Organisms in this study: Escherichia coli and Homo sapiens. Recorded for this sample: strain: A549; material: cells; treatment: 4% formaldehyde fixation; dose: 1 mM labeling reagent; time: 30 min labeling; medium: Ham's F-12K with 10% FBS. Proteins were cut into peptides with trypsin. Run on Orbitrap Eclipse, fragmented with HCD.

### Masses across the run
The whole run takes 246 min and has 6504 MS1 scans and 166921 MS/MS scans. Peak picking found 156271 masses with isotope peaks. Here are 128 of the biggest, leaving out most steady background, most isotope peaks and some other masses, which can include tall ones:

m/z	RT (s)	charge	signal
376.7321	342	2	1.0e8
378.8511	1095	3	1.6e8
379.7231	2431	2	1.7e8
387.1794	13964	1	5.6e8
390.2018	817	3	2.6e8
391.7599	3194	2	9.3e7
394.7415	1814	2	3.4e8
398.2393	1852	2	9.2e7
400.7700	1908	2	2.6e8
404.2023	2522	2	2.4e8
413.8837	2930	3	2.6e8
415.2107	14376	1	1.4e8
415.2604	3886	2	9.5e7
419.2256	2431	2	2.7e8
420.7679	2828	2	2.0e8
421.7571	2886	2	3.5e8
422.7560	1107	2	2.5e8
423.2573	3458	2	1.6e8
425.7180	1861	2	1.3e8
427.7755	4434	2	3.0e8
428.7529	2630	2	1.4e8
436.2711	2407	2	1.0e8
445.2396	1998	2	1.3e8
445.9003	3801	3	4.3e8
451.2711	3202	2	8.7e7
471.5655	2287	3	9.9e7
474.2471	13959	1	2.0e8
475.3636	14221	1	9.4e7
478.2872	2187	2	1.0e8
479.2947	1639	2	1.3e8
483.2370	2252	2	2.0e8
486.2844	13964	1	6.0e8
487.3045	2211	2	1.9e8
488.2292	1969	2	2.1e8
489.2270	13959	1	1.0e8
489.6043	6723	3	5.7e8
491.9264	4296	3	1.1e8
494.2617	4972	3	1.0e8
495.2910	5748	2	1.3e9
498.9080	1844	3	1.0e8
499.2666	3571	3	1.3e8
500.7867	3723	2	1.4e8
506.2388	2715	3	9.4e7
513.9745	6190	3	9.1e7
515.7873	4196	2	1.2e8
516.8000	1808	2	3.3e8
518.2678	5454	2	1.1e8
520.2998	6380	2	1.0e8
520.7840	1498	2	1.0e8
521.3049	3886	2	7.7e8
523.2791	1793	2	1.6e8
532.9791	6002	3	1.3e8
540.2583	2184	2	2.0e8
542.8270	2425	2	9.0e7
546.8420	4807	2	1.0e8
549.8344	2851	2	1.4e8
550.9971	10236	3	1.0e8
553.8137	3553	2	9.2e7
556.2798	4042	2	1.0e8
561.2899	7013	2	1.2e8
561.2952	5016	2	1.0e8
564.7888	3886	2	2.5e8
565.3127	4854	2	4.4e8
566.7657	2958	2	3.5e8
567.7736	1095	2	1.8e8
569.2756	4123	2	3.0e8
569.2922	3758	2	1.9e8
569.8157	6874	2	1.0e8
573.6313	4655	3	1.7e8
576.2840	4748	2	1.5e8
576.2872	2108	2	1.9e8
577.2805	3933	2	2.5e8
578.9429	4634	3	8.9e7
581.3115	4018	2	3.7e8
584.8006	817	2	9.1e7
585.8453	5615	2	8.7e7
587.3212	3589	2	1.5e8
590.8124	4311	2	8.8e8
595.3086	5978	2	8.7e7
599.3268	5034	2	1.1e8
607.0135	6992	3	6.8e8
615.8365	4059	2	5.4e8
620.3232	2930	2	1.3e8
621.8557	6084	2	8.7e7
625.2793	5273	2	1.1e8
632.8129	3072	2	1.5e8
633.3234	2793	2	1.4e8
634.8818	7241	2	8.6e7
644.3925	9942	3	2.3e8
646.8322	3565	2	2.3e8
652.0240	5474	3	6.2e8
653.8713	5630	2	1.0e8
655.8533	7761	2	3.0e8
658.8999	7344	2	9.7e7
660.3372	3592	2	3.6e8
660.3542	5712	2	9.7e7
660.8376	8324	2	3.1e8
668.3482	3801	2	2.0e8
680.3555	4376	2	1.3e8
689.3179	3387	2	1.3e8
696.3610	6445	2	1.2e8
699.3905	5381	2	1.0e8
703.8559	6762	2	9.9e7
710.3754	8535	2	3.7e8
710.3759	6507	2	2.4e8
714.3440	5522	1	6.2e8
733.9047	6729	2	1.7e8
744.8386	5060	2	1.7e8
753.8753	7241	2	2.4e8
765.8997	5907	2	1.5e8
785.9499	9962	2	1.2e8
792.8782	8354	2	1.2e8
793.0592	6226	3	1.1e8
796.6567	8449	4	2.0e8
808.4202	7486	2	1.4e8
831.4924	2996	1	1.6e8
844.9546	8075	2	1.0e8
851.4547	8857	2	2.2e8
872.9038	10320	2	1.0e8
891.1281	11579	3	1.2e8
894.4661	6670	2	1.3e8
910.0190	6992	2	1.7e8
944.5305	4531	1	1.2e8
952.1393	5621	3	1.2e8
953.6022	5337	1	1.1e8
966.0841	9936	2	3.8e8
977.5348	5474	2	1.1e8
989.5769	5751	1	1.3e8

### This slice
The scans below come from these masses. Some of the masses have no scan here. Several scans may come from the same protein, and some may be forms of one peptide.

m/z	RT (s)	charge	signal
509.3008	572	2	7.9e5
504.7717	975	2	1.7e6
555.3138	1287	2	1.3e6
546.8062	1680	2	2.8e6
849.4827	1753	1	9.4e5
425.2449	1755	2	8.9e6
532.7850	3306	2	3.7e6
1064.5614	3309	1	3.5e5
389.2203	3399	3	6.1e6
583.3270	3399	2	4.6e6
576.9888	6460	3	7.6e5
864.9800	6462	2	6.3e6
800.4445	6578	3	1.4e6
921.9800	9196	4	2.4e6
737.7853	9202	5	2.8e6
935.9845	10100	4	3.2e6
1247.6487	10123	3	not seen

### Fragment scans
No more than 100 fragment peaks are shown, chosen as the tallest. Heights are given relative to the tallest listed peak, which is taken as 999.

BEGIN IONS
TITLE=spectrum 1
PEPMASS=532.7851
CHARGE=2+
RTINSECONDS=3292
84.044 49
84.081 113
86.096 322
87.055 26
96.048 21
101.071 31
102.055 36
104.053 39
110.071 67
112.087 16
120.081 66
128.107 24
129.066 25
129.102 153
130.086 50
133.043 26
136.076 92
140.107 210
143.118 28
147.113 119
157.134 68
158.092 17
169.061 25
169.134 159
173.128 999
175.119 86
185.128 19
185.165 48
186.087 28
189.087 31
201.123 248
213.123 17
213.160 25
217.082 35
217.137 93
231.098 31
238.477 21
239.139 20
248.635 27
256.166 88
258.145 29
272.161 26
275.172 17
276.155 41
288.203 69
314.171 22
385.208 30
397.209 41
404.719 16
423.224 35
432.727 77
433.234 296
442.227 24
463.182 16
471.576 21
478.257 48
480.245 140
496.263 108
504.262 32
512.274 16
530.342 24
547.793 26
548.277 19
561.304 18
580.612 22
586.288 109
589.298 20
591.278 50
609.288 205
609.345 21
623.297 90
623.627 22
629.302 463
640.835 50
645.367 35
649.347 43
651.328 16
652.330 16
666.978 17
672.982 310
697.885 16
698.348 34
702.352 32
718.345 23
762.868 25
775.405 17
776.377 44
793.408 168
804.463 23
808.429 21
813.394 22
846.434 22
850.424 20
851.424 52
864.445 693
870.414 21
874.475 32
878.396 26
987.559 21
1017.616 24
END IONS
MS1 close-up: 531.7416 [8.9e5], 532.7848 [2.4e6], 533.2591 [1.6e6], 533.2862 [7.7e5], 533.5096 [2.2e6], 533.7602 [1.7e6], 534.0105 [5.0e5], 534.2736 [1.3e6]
Best candidate: SIAK[Propionyl]EGFEK (90%)
Protein: 60 kDa heat shock protein, mitochondrial (HSPD1, P10809)
Peak identities: [(84.044, "immonium E-H2O"), (84.081, "immonium K-NH3"), (86.096, "immonium L/I"), (102.055, "immonium E"), (120.081, "immonium F"), (129.102, "y1-H2O"), (130.086, "y1-NH3"), (147.113, "y1"), (157.134, "int(IA-CO)"), (173.128, "a2"), (185.128, "int(IA)"), (201.123, "b2"), (256.166, "int(AK[Propionyl])"), (258.145, "y2-H2O"), (272.161, "b3"), (276.155, "y2"), (314.171, "int(K[Propionyl]E)"), (385.208, "int(AK[Propionyl]E)"), (397.209, "y6 2+"), (423.224, "y3"), (432.727, "y7 2+"), (442.227, "int(AK[Propionyl]EG)"), (463.182, "int(EGFE)"), (480.245, "y4"), (591.278, "y5-H2O"), (609.288, "y5"), (775.405, "y6-H2O"), (776.377, "y6-NH3"), (793.408, "y6"), (846.434, "y7-H2O"), (864.445, "y7")]

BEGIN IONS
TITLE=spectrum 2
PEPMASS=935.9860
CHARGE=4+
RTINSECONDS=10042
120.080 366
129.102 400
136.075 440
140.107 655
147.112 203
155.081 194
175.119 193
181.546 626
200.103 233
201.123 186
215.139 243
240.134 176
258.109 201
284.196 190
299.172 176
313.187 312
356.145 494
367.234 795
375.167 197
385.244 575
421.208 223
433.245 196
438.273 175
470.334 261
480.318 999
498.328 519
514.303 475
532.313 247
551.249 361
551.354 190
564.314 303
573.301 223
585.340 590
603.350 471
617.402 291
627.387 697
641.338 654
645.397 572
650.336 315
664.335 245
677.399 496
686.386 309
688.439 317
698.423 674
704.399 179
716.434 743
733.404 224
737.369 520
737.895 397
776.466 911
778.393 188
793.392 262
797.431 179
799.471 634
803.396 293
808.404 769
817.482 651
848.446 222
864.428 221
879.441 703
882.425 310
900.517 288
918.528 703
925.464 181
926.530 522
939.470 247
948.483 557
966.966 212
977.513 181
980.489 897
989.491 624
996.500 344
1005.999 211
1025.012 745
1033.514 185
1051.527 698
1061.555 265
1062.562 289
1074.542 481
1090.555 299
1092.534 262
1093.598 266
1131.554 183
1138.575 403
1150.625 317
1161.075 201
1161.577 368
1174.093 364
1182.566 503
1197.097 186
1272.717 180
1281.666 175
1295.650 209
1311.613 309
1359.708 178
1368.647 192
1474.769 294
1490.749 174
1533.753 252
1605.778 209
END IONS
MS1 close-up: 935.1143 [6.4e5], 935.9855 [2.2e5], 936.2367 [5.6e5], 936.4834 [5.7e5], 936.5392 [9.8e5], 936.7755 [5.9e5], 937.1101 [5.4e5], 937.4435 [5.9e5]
Best candidate: K[Propionyl]QSKPVTTPEEIAQVATISAN[Deamidated]GDKEIGNIISDAMK (40%); else something else (60%)
Protein: 60 kDa heat shock protein, mitochondrial (HSPD1, P10809), if the peptide is right
Peak identities: [(129.102, "y1-H2O"), (147.112, "y1"), (299.172, "int(AQV)"), (313.187, "b2"), (356.145, "int(PEE)"), (385.244, "int(VATI)"), (551.249, "y5"), (641.338, "b11 2+"), (664.335, "y6"), (733.404, "b13 2+"), (737.369, "y14-NH3 2+"), (797.431, "b14 2+"), (803.396, "y15 2+"), (882.425, "y17 2+"), (926.530, "b8"), (948.483, "y9"), (980.489, "y19-H2O 2+"), (989.491, "y19 2+"), (1025.012, "y20 2+"), (1061.555, "y10"), (1062.562, "y10 13C"), (1074.542, "y21 2+"), (1138.575, "y22 2+"), (1174.093, "y23 2+"), (1281.666, "b11"), (1490.749, "y14"), (1605.778, "y15")]

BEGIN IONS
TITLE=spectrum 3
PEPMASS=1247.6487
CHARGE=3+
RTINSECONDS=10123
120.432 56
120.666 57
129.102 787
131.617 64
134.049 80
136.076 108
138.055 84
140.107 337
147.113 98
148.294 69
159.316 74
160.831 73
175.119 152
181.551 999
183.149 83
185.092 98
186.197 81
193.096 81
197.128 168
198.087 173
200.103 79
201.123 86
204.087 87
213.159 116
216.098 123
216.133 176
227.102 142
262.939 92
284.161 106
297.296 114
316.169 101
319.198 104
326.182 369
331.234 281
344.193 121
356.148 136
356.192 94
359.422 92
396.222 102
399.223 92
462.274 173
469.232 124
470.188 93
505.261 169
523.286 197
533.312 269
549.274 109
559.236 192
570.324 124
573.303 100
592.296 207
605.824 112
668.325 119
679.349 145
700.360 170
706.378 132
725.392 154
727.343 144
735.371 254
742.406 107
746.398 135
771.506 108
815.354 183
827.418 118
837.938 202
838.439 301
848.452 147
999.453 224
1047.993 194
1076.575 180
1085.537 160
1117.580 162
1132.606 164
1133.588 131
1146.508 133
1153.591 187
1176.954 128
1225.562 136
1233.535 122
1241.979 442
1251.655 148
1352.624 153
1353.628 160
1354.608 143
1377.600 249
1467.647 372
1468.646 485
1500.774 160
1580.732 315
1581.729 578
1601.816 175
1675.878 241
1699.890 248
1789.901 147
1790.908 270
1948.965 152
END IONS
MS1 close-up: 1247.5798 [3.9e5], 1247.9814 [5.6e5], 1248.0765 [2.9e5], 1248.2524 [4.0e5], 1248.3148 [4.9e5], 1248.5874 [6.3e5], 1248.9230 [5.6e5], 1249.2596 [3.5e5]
Best candidate: QSKPVTTPEEIAQVATISAN[Deamidated]GDKEIGNIISDAMK[Propionyl]K (30%); else QSKPVTTPEEIAQVATISANGDKEIGN[Deamidated]IISDAMK[Propionyl]K (10%); else something else (60%)
Protein: 60 kDa heat shock protein, mitochondrial (HSPD1, P10809), if the peptide is right
Peak identities under the best match: [(129.102, "y1-H2O"), (147.113, "y1"), (198.087, "b2-H2O"), (216.098, "b2"), (326.182, "b3-H2O"), (331.234, "y2"), (344.193, "b3"), (356.148, "int(PEE)"), (399.223, "int(PVTT)"), (462.274, "y3"), (469.232, "int(PEEI)"), (523.286, "b5-NH3"), (533.312, "y4"), (549.274, "b10 2+"), (605.824, "b11 2+"), (668.325, "int(PEEIAQ)"), (679.349, "y12-NH3 2+"), (725.392, "b7-NH3"), (735.371, "y6"), (742.406, "b7"), (837.938, "y15 2+"), (838.439, "y15 2+ 13C"), (848.452, "y7"), (1132.606, "y10"), (1241.979, "parent-NH3 3+"), (1789.901, "y16"), (1790.908, "y16 13C")]

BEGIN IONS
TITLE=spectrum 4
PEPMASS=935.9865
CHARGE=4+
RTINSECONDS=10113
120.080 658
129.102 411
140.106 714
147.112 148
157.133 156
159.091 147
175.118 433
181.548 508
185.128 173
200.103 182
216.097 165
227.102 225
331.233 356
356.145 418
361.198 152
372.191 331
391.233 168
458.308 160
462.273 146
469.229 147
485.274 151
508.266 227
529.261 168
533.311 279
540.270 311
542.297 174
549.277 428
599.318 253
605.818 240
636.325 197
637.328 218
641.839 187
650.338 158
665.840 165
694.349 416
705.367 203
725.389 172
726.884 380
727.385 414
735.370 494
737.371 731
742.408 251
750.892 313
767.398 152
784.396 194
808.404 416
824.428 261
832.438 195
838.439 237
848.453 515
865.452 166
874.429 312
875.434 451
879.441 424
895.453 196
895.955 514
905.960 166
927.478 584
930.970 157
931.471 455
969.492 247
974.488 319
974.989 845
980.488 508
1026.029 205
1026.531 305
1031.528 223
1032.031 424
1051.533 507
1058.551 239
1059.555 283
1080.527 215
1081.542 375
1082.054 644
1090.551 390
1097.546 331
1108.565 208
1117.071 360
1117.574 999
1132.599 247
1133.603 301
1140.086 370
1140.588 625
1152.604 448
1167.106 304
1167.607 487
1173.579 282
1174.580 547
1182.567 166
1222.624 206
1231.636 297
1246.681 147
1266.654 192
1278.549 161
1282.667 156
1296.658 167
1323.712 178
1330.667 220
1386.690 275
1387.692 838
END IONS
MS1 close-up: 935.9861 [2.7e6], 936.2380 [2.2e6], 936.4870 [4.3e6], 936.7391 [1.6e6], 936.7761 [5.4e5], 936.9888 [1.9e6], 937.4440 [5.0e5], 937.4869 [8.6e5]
Best candidate: QSKPVTTPEEIAQVATISANGDKEIGNIISDAMK[Carbamidomethyl]K (25%); else QSKPVTTPEEIAQVATISANGDKEIGNIISDAM[Carbamidomethyl]KK (5%); else something else (70%)
Same sequence; the site is what is uncertain.
Protein: 60 kDa heat shock protein, mitochondrial (HSPD1, P10809), if the peptide is right
Peak identities under the best match: [(129.102, "y1-H2O"), (147.112, "y1"), (216.097, "b2"), (540.270, "b10-H2O 2+"), (549.277, "b10 2+"), (605.818, "b11 2+"), (705.367, "b13 2+"), (725.389, "b7-NH3"), (742.408, "b7"), (832.438, "b24 3+"), (838.439, "y15 2+"), (895.453, "y16 2+"), (930.970, "y17 2+"), (931.471, "parent-H2O 4+"), (974.488, "y18 2+"), (1031.528, "b30 3+"), (1058.551, "y9-H2O"), (1059.555, "y9-NH3"), (1080.527, "b10-NH3"), (1081.542, "y20 2+"), (1082.054, "y20 2+ 13C"), (1097.546, "b10"), (1108.565, "y21-NH3 2+"), (1117.071, "y21 2+"), (1133.603, "y10"), (1246.681, "y11")]

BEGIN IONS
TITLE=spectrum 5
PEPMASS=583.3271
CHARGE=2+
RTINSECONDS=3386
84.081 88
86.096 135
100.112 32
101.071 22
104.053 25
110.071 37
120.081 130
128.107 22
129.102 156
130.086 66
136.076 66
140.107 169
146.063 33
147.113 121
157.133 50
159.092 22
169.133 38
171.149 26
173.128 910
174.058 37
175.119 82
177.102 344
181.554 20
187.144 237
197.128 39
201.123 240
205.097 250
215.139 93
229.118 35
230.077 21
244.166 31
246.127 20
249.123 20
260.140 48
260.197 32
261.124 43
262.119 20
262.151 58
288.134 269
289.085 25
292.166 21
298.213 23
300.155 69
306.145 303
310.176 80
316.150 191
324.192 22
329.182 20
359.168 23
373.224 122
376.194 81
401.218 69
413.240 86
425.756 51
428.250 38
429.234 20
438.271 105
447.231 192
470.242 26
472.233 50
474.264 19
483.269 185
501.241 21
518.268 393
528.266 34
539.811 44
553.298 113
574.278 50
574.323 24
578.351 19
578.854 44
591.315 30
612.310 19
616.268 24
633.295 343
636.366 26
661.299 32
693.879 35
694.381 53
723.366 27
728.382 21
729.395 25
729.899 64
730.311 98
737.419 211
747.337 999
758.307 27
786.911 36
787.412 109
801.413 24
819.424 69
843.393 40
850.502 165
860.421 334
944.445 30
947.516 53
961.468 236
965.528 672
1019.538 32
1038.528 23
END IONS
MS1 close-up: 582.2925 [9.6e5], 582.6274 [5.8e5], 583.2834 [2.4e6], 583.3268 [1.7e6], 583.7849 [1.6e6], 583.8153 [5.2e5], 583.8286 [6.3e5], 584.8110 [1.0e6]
Best candidate: SIDLK[Propionyl]DKYK (90%)
Protein: 60 kDa heat shock protein, mitochondrial (HSPD1, P10809)
Peak identities: [(84.081, "immonium K-NH3"), (86.096, "immonium L/I"), (129.102, "y1-H2O"), (130.086, "y1-NH3"), (136.076, "immonium Y"), (147.113, "y1"), (173.128, "a2"), (201.123, "b2"), (292.166, "y2-H2O"), (310.176, "y2"), (316.150, "b3"), (413.240, "int(DLK[Propionyl])"), (425.756, "y6 2+"), (428.250, "int(K[Propionyl]DK)"), (429.234, "b4"), (438.271, "y3"), (474.264, "y7-H2O 2+"), (483.269, "y7 2+"), (528.266, "int(DLK[Propionyl]D)"), (539.811, "y8 2+"), (553.298, "y4"), (574.323, "parent-H2O 2+"), (591.315, "int(K[Propionyl]DKY)"), (728.382, "b6"), (737.419, "y5"), (850.502, "y6"), (947.516, "y7-H2O"), (965.528, "y7"), (1019.538, "b8")]

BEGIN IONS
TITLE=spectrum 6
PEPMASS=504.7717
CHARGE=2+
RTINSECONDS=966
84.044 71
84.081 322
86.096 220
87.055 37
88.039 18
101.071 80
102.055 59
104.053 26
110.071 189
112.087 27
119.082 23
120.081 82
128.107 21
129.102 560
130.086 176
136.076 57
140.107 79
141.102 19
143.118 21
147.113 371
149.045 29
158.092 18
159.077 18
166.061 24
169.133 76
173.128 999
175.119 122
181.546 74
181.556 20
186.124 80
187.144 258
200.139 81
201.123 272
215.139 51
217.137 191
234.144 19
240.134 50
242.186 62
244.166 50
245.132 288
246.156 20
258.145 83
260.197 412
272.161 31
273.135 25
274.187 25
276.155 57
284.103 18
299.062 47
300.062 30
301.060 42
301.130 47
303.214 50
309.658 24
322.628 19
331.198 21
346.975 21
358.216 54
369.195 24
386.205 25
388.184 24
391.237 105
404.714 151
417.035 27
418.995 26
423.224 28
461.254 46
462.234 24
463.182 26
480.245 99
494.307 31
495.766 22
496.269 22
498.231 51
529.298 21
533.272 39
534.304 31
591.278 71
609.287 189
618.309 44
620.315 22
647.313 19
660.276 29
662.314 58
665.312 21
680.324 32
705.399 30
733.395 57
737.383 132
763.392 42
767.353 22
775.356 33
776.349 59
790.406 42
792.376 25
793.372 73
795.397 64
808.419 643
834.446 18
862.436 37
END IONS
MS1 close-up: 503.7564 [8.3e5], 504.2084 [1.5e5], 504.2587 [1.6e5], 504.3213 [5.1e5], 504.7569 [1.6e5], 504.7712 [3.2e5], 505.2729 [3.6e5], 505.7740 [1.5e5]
Compared with scan 1, this peptide measures about 56.03 Da lighter. Shared peaks include scan 1's b2, b3, y1, y2, y3, y4 and y5. Shifted by that mass, divided by the ion's charge: scan 1's y6 to 737.383, y6 2+ to 369.195, y7 to 808.419, y7 2+ to 404.714.
Best candidate: SIAKEGFEK (99%)
Protein: 60 kDa heat shock protein, mitochondrial (HSPD1, P10809)
Peak identities: [(84.044, "immonium E-H2O"), (84.081, "immonium K-NH3"), (86.096, "immonium L/I"), (102.055, "immonium E"), (120.081, "immonium F"), (129.102, "y1-H2O"), (130.086, "y1-NH3"), (147.113, "y1"), (173.128, "a2"), (200.139, "int(AK)"), (201.123, "b2"), (244.166, "a3"), (258.145, "y2-H2O"), (272.161, "b3"), (276.155, "y2"), (369.195, "y6 2+"), (386.205, "int(AKEG)"), (404.714, "y7 2+"), (423.224, "y3"), (461.254, "y8 2+"), (462.234, "y4-H2O"), (463.182, "int(EGFE)"), (480.245, "y4"), (495.766, "parent-H2O 2+"), (496.269, "parent-H2O 2+ 13C"), (529.298, "b5"), (591.278, "y5-H2O"), (609.287, "y5"), (733.395, "b7"), (737.383, "y6"), (790.406, "y7-H2O"), (808.419, "y7"), (862.436, "b8")]

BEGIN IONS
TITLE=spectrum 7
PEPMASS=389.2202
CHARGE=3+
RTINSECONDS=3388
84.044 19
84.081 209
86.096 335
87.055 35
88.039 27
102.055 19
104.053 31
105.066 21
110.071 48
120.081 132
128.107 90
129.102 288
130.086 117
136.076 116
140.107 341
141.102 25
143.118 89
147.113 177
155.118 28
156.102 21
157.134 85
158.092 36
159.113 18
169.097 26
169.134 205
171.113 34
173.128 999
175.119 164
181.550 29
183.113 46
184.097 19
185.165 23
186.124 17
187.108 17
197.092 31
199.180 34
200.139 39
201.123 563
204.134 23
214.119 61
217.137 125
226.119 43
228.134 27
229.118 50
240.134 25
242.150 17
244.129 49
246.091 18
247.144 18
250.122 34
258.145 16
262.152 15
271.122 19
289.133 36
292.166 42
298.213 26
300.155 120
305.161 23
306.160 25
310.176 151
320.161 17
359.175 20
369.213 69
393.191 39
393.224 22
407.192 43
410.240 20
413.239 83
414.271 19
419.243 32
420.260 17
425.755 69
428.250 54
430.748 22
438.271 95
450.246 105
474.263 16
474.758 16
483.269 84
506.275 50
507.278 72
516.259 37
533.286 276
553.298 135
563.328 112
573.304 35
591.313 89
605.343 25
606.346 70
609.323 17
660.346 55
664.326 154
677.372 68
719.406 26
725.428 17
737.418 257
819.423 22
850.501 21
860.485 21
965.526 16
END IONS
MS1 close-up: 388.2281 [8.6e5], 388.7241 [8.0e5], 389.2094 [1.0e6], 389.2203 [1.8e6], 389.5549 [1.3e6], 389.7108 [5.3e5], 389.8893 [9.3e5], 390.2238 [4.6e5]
Same neutral mass as scan 5, in a different charge state and at about the same time. Shared peaks include scan 5's y2, y3, y4, y5, y6, y6 2+, y7 and y7 2+.
Best candidate: SIDLK[Propionyl]DKYK (80%); else something else (20%)
Protein: 60 kDa heat shock protein, mitochondrial (HSPD1, P10809), if the peptide is right
Peak identities: [(84.081, "immonium K-NH3"), (86.096, "immonium L/I"), (88.039, "immonium D"), (129.102, "y1-H2O"), (130.086, "y1-NH3"), (136.076, "immonium Y"), (147.113, "y1"), (173.128, "a2"), (183.113, "b2-H2O"), (201.123, "b2"), (229.118, "int(ID)"), (244.129, "int(DK)"), (292.166, "y2-H2O"), (298.213, "int(LK[Propionyl])"), (300.155, "int(K[Propionyl]D)"), (310.176, "y2"), (369.213, "y5 2+"), (407.192, "int(DKY)"), (413.239, "int(DLK[Propionyl])"), (420.260, "y3-H2O"), (425.755, "y6 2+"), (428.250, "int(K[Propionyl]DK)"), (438.271, "y3"), (474.263, "y7-H2O 2+"), (474.758, "y7-NH3 2+"), (483.269, "y7 2+"), (553.298, "y4"), (591.313, "int(K[Propionyl]DKY)"), (719.406, "y5-H2O"), (737.418, "y5"), (850.501, "y6"), (965.526, "y7")]

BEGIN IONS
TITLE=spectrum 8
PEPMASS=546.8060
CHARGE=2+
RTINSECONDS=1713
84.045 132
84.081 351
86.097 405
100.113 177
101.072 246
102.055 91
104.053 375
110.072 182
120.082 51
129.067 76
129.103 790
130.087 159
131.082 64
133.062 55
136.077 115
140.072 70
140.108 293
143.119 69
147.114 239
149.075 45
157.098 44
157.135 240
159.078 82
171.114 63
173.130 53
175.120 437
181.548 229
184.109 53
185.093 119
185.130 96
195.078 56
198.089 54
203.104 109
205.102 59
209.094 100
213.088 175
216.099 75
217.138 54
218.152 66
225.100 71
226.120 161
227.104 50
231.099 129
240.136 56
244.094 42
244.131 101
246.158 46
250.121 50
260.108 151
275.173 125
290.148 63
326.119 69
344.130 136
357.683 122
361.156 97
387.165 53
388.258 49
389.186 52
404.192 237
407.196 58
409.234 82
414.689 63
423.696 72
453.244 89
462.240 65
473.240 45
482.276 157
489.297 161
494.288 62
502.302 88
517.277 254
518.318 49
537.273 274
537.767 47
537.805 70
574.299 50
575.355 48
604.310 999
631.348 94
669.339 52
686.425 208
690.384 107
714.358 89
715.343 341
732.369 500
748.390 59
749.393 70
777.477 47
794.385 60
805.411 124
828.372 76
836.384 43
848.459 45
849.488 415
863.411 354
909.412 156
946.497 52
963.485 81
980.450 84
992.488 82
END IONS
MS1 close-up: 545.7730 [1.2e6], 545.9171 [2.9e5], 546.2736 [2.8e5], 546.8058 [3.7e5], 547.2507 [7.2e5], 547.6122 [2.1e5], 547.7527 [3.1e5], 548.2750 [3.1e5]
Best candidate: DKYK[Propionyl]NIGAK (90%)
Protein: 60 kDa heat shock protein, mitochondrial (HSPD1, P10809)
Peak identities: [(84.081, "immonium K-NH3"), (86.097, "immonium L/I"), (129.103, "y1-H2O"), (130.087, "y1-NH3"), (136.077, "immonium Y"), (147.114, "y1"), (218.152, "y2"), (226.120, "b2-H2O"), (227.104, "b2-NH3"), (244.131, "b2"), (275.173, "y3"), (388.258, "y4"), (389.186, "b3-H2O"), (407.196, "b3"), (489.297, "y8 2+"), (502.302, "y5"), (537.805, "parent-H2O 2+"), (686.425, "y6"), (849.488, "y7"), (946.497, "b8")]

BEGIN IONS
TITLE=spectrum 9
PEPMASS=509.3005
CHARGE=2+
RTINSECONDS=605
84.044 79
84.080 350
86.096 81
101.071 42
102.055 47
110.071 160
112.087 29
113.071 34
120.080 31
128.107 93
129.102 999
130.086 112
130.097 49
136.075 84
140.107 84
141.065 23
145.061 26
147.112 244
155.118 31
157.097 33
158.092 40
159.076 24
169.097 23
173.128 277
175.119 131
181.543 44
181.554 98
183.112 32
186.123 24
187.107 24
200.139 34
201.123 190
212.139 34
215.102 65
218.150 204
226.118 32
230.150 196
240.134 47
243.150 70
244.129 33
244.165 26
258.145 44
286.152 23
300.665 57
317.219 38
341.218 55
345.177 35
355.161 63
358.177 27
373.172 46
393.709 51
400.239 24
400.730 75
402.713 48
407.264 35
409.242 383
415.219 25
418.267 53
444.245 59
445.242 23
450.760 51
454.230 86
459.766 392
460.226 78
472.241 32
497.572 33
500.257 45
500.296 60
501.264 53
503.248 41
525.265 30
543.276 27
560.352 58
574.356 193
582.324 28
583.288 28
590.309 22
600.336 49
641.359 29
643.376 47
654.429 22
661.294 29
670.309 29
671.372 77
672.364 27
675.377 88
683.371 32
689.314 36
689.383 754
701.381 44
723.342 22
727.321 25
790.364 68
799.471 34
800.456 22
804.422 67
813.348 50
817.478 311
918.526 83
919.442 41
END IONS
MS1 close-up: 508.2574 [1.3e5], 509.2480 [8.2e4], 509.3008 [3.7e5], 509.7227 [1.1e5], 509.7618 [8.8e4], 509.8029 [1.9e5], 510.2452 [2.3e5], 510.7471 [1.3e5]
Best candidate: VTKDGVTVAK (99%)
Protein: 60 kDa heat shock protein, mitochondrial (HSPD1, P10809)
Peak identities: [(84.080, "immonium K-NH3"), (129.102, "y1-H2O"), (130.086, "y1-NH3"), (147.112, "y1"), (157.097, "int(GV)"), (173.128, "a2"), (183.112, "b2-H2O"), (200.139, "y2-H2O"), (201.123, "b2"), (212.139, "int(TK-H2O)"), (218.150, "y2"), (230.150, "int(TK)"), (240.134, "int(GVT-H2O)"), (244.129, "int(KD)"), (258.145, "int(GVT)"), (317.219, "y3"), (345.177, "int(TKD)"), (373.172, "int(DGVT)"), (400.239, "y8-H2O 2+"), (400.730, "b8 2+"), (409.242, "y8 2+"), (418.267, "y4"), (444.245, "b4"), (450.760, "y9-H2O 2+"), (459.766, "y9 2+"), (500.296, "parent-H2O 2+"), (501.264, "b5"), (574.356, "y6"), (582.324, "b6-H2O"), (600.336, "b6"), (671.372, "y7-H2O"), (683.371, "b7-H2O"), (689.383, "y7"), (701.381, "b7"), (799.471, "y8-H2O"), (800.456, "b8"), (817.478, "y8"), (918.526, "y9")]

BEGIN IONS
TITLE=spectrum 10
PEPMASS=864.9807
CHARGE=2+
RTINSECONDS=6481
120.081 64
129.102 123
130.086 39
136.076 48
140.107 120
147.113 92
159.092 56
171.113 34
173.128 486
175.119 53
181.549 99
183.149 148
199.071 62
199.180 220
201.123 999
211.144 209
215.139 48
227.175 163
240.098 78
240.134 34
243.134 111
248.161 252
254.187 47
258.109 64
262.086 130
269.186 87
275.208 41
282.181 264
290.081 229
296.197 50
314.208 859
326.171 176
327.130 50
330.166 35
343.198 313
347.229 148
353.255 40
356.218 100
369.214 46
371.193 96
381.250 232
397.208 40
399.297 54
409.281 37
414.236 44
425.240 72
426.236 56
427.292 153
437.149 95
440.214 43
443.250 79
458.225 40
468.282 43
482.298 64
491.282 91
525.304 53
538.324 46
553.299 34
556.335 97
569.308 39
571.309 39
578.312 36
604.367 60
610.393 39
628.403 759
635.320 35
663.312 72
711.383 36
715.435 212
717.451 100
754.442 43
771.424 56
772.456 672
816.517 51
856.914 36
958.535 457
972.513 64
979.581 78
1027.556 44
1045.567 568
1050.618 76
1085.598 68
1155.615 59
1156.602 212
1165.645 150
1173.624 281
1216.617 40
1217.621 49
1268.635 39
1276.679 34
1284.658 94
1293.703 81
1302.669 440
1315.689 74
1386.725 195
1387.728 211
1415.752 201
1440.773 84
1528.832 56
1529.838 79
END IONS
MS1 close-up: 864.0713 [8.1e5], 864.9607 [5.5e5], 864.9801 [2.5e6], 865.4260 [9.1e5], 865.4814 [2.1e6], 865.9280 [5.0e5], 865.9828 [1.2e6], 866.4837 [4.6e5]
Best candidate: TVIIEQSWGSPK[Propionyl]VTK (90%)
Protein: 60 kDa heat shock protein, mitochondrial (HSPD1, P10809)
Peak identities: [(129.102, "y1-H2O"), (130.086, "y1-NH3"), (147.113, "y1"), (159.092, "immonium W"), (173.128, "a2"), (199.180, "int(II-CO)"), (201.123, "b2"), (215.139, "int(IE-CO)"), (227.175, "int(II)"), (240.098, "int(EQ-H2O)"), (243.134, "int(IE)"), (248.161, "y2"), (254.187, "int(PK[Propionyl]-CO)"), (258.109, "int(EQ)"), (282.181, "int(PK[Propionyl])"), (296.197, "b3-H2O"), (314.208, "b3"), (347.229, "y3"), (356.218, "int(IIE)"), (369.214, "int(SPK[Propionyl])"), (371.193, "int(IEQ)"), (381.250, "int(PK[Propionyl]V)"), (399.297, "a4"), (409.281, "b4-H2O"), (426.236, "int(GSPK[Propionyl])"), (427.292, "b4"), (458.225, "int(IEQS)"), (468.282, "int(SPK[Propionyl]V)"), (482.298, "int(PK[Propionyl]VT)"), (538.324, "b5-H2O"), (556.335, "b5"), (578.312, "y10-H2O 2+"), (610.393, "y5-H2O"), (628.403, "y5"), (715.435, "y6"), (754.442, "y7-H2O"), (771.424, "b7"), (772.456, "y7"), (958.535, "y8"), (1027.556, "y9-H2O"), (1045.567, "y9"), (1155.615, "y10-H2O"), (1156.602, "y10-NH3"), (1173.624, "y10"), (1284.658, "y11-H2O"), (1302.669, "y11"), (1415.752, "y12"), (1528.832, "y13"), (1529.838, "y13 13C")]

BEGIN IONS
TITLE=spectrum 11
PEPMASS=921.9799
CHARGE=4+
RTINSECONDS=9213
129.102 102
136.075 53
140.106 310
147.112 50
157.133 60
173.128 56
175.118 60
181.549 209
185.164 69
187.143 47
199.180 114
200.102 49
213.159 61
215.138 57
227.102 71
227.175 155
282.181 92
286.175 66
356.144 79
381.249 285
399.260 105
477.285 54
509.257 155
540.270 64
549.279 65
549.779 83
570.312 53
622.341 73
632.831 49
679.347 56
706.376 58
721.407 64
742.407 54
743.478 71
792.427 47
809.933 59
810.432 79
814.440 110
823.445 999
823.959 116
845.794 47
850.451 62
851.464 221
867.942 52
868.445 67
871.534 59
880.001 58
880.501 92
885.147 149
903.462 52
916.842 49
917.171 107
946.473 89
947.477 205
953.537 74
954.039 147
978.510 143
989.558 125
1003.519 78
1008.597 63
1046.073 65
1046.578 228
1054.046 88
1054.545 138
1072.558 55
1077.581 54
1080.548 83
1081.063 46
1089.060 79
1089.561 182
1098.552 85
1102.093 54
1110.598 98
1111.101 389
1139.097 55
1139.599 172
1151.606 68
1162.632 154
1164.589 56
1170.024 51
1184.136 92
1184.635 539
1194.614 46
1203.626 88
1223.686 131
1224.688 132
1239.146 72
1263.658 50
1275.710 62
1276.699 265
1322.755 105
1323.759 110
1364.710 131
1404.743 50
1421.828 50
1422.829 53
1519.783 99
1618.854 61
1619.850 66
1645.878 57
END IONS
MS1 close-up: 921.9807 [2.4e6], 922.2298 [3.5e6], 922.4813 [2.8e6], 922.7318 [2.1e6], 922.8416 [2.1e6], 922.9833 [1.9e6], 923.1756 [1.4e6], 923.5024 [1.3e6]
Best candidate: QSKPVTTPEEIAQVATISAN[Deamidated]GDKEIGNIISDAMKK (85%); else something else (15%)
Protein: 60 kDa heat shock protein, mitochondrial (HSPD1, P10809)
Peak identities: [(129.102, "y1-H2O"), (147.112, "y1"), (477.285, "y4"), (540.270, "b10-H2O 2+"), (549.279, "b10 2+"), (549.779, "b10 2+ 13C"), (632.831, "b12-NH3 2+"), (679.347, "y6"), (742.407, "b7"), (792.427, "y7"), (809.933, "y15 2+"), (810.432, "y15 2+ 13C"), (946.473, "y18 2+"), (1054.046, "b21-NH3 2+"), (1054.545, "b21-NH3 2+ 13C"), (1080.548, "y21-NH3 2+"), (1089.060, "y21 2+"), (1089.561, "y21 2+ 13C"), (1263.658, "b12-H2O"), (1618.854, "y15"), (1619.850, "y15 13C")]

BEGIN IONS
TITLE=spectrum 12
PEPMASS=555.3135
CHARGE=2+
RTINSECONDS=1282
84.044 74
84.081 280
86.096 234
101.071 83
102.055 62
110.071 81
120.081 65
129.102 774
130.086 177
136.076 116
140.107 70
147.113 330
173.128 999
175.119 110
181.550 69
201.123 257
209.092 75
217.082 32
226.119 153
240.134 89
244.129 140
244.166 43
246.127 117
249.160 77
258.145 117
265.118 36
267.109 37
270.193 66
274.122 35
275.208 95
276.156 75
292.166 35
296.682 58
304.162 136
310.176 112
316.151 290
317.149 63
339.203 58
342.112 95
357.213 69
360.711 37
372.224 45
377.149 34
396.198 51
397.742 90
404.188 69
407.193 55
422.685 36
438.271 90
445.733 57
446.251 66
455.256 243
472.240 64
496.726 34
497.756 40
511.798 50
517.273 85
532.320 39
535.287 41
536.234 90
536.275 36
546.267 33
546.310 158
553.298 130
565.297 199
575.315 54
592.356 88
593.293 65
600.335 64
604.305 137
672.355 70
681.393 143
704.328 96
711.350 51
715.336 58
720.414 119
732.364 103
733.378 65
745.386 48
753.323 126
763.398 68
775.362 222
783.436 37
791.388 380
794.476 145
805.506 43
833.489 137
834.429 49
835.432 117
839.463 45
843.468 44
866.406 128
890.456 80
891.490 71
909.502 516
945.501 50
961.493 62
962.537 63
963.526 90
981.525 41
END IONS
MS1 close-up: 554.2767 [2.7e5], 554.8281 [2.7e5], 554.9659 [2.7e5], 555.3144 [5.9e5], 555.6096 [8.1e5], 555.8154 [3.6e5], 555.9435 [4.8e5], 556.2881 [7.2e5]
Compared with scan 5, the neutral mass is about 56.03 Da lighter. Shared peaks include that scan's b2, b3, y1, y2, y3 and y4. Moved by the same mass, divided by the ion's charge: scan 5's b6 to 672.355, y5 to 681.393, y6 to 794.476, y6 2+ to 397.742, y7 to 909.502.
Best candidate: SIDLKDKYK (99%)
Protein: 60 kDa heat shock protein, mitochondrial (HSPD1, P10809)
Peak identities: [(84.081, "immonium K-NH3"), (86.096, "immonium L/I"), (129.102, "y1-H2O"), (130.086, "y1-NH3"), (136.076, "immonium Y"), (147.113, "y1"), (173.128, "a2"), (201.123, "b2"), (292.166, "y2-H2O"), (310.176, "y2"), (316.151, "b3"), (357.213, "int(DLK)"), (372.224, "int(KDK)"), (397.742, "y6 2+"), (438.271, "y3"), (446.251, "y7-H2O 2+"), (455.256, "y7 2+"), (472.240, "int(DLKD)"), (511.798, "y8 2+"), (535.287, "y4-H2O"), (536.275, "y4-NH3"), (546.310, "parent-H2O 2+"), (553.298, "y4"), (672.355, "b6"), (681.393, "y5"), (794.476, "y6"), (891.490, "y7-H2O"), (909.502, "y7"), (945.501, "b8-H2O")]
Probably mixed in: DKYEPAAVSEQGDKK, charge 3, m/z 555.61; its peaks: b2 244.129, y2 275.208, b3 407.193, b4 536.234, y5 575.315, b6 704.328, b7 775.362, y7 791.388, y8 890.456, y9 961.493

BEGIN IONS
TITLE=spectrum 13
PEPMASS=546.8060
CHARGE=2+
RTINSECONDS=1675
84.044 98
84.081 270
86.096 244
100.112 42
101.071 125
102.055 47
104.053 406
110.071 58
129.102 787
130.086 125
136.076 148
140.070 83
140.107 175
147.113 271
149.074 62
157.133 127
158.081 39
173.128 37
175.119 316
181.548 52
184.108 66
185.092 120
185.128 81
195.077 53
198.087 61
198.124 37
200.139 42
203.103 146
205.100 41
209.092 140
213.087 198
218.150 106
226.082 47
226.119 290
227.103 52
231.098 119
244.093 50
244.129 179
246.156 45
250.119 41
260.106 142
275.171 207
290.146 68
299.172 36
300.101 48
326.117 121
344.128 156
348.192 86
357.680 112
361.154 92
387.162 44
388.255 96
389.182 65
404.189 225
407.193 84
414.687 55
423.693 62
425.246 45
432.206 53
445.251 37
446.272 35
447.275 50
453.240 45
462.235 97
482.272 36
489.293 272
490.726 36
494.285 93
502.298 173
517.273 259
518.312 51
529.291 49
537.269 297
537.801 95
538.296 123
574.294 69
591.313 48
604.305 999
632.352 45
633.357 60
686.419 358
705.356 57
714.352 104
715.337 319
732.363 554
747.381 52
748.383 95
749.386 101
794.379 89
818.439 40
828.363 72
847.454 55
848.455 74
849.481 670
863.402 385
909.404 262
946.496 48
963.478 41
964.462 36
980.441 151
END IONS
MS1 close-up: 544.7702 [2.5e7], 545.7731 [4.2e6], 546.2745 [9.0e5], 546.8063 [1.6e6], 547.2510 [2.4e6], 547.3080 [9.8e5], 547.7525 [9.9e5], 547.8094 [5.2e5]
Same precursor as scan 8. Recurring here: that scan's y1, y2, y3, y4, y5, y6, y7 and y8 2+.
Best candidate: DKYK[Propionyl]NIGAK (90%)
Protein: 60 kDa heat shock protein, mitochondrial (HSPD1, P10809)
Peak identities: [(84.081, "immonium K-NH3"), (86.096, "immonium L/I"), (129.102, "y1-H2O"), (130.086, "y1-NH3"), (136.076, "immonium Y"), (147.113, "y1"), (200.139, "y2-H2O"), (218.150, "y2"), (226.119, "b2-H2O"), (227.103, "b2-NH3"), (244.129, "b2"), (275.171, "y3"), (388.255, "y4"), (389.182, "b3-H2O"), (407.193, "b3"), (425.246, "y7 2+"), (462.235, "int(YK[Propionyl]N)"), (489.293, "y8 2+"), (502.298, "y5"), (537.801, "parent-H2O 2+"), (538.296, "parent-NH3 2+"), (591.313, "b4"), (686.419, "y6"), (705.356, "b5"), (818.439, "b6"), (849.481, "y7"), (946.496, "b8")]

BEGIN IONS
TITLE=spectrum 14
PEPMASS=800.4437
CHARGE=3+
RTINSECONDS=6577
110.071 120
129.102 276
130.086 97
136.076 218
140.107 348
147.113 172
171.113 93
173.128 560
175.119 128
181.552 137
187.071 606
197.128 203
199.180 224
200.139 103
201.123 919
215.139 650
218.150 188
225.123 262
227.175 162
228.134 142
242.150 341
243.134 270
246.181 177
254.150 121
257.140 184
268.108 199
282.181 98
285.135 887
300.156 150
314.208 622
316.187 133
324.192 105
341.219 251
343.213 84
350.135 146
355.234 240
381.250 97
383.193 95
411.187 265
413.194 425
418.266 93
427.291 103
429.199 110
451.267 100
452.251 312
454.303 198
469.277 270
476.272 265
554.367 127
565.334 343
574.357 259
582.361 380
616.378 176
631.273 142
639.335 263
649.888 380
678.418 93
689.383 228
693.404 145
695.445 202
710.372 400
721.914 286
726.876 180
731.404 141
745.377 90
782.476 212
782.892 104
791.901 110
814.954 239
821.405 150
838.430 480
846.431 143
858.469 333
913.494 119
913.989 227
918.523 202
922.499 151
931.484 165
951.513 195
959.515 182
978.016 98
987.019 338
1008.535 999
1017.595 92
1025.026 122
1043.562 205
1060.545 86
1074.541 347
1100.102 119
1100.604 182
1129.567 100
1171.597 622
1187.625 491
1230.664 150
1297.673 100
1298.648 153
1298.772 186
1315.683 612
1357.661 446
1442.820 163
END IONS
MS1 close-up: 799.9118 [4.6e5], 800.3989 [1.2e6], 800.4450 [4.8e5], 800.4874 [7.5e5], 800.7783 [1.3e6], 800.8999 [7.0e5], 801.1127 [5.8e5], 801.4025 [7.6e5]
Against scan 10, the neutral mass is about 670.36 Da heavier. Shared peaks include scan 10's b2, b3, b4 and y1. Shifted by that mass: scan 10's y2 to 918.523 (y9 here), y3 to 1017.595 (y10 here), y5 to 1298.772 (y12 here), y7 to 1442.820 (y14 here).
Best candidate: TVIIEQSWGSPK[Propionyl]VTKDGVTVAK (90%)
Protein: 60 kDa heat shock protein, mitochondrial (HSPD1, P10809)
Peak identities: [(129.102, "y1-H2O"), (130.086, "y1-NH3"), (147.113, "y1"), (173.128, "a2"), (200.139, "y2-H2O"), (201.123, "b2"), (218.150, "y2"), (314.208, "b3"), (381.250, "int(PK[Propionyl]V)"), (418.266, "y4"), (427.291, "b4"), (574.357, "y6"), (649.888, "y12 2+"), (689.383, "y7"), (693.404, "y13 2+"), (721.914, "y14 2+"), (814.954, "y15 2+"), (858.469, "y16 2+"), (913.494, "b16 2+"), (913.989, "y17-NH3 2+"), (918.523, "y9"), (922.499, "y17 2+"), (978.016, "y18-H2O 2+"), (987.019, "y18 2+"), (1017.595, "y10"), (1043.562, "y19 2+"), (1100.102, "y20 2+"), (1100.604, "y20 2+ 13C"), (1298.772, "y12"), (1442.820, "y14")]

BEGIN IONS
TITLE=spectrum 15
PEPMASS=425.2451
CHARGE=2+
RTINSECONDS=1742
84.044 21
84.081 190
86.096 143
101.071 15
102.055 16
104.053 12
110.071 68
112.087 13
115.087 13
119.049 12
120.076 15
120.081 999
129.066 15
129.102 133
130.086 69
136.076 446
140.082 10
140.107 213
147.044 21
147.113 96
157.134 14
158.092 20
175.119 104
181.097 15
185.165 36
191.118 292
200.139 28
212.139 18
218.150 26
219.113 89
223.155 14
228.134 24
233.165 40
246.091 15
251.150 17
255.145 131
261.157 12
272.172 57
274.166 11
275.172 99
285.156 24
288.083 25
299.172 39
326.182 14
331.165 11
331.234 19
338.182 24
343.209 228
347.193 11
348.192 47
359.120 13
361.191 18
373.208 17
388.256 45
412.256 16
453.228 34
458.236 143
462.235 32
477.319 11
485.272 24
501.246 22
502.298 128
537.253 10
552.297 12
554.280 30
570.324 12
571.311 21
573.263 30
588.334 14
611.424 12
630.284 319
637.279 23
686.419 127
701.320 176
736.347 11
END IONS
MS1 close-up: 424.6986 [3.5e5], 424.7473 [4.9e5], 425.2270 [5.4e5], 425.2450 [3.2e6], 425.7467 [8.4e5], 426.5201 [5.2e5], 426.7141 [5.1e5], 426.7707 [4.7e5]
Relative to scan 8, the neutral mass is about 243.12 Da lighter. The peaks in common include scan 8's y1, y2, y3, y4, y5 and y6.
Best candidate: YK[Propionyl]NIGAK (90%)
Protein: 60 kDa heat shock protein, mitochondrial (HSPD1, P10809)
Peak identities: [(84.081, "immonium K-NH3"), (86.096, "immonium L/I"), (129.102, "y1-H2O"), (130.086, "y1-NH3"), (136.076, "immonium Y"), (147.113, "y1"), (200.139, "y2-H2O"), (218.150, "y2"), (275.172, "y3"), (285.156, "int(NIG)"), (331.165, "b2-NH3"), (348.192, "b2"), (388.256, "y4"), (412.256, "int(K[Propionyl]NI)"), (462.235, "b3"), (485.272, "y5-NH3"), (502.298, "y5"), (686.419, "y6")]

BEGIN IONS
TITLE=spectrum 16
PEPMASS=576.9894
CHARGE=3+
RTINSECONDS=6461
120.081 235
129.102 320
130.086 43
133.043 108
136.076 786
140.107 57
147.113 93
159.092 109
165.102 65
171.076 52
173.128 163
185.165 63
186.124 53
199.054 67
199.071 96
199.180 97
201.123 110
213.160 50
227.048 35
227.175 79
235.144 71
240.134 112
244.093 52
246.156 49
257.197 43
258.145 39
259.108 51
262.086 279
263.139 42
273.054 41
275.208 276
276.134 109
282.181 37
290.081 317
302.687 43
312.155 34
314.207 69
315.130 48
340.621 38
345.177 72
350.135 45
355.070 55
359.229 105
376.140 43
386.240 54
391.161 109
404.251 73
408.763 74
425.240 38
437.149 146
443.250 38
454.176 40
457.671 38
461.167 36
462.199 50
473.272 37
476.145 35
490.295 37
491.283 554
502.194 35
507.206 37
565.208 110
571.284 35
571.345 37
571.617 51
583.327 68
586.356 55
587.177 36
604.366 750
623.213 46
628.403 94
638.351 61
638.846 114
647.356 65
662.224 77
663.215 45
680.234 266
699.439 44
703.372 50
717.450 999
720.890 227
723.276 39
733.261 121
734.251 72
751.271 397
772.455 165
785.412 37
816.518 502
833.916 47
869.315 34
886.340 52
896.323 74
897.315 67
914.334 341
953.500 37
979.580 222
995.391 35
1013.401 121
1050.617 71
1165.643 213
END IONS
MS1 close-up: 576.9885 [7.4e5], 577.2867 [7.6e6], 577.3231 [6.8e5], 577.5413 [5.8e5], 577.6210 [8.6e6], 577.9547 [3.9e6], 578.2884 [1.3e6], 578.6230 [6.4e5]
Best candidate: TVIIEQSWGSPK[Propionyl]VTK (30%); else something else (70%)
Protein: 60 kDa heat shock protein, mitochondrial (HSPD1, P10809), if the peptide is right
Peak identities: [(129.102, "y1-H2O"), (130.086, "y1-NH3"), (147.113, "y1"), (159.092, "immonium W"), (173.128, "a2"), (201.123, "b2"), (314.207, "b3"), (628.403, "y5"), (772.455, "y7")]

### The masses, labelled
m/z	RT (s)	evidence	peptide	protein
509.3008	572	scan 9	VTKDGVTVAK	HSPD1
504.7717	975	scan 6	SIAKEGFEK	HSPD1
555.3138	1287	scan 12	SIDLKDKYK	HSPD1
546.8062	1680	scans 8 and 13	DKYK[Propionyl]NIGAK	HSPD1
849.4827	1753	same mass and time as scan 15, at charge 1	YK[Propionyl]NIGAK	HSPD1
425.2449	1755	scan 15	YK[Propionyl]NIGAK	HSPD1
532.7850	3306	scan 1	SIAK[Propionyl]EGFEK	HSPD1
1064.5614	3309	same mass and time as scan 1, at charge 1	SIAK[Propionyl]EGFEK	HSPD1
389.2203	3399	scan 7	SIDLK[Propionyl]DKYK (uncertain)	HSPD1, if the peptide is right
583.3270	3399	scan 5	SIDLK[Propionyl]DKYK	HSPD1
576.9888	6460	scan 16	TVIIEQSWGSPK[Propionyl]VTK (only a guess)	HSPD1, if the peptide is right
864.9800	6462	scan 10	TVIIEQSWGSPK[Propionyl]VTK	HSPD1
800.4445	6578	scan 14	TVIIEQSWGSPK[Propionyl]VTKDGVTVAK	HSPD1
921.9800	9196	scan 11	QSKPVTTPEEIAQVATISAN[Deamidated]GDKEIGNIISDAMKK	HSPD1
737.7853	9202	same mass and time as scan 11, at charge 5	QSKPVTTPEEIAQVATISAN[Deamidated]GDKEIGNIISDAMKK	HSPD1
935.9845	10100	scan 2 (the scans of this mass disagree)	K[Propionyl]QSKPVTTPEEIAQVATISAN[Deamidated]GDKEIGNIISDAMK (only a guess)	HSPD1, if the peptide is right
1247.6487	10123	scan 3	QSKPVTTPEEIAQVATISAN[Deamidated]GDKEIGNIISDAMK[Propionyl]K (only a guess)	HSPD1, if the peptide is right

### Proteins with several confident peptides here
- Scans 1, 5, 6, 8, 9, 10, 11, 12, 13, 14 and 15: 8 peptides of 60 kDa heat shock protein, mitochondrial (HSPD1, P10809). These scans cover residues 61-96, 122-130 and 158-192 of its 573 residues. Scans 2, 3, 4, 7 and 16 may belong here too.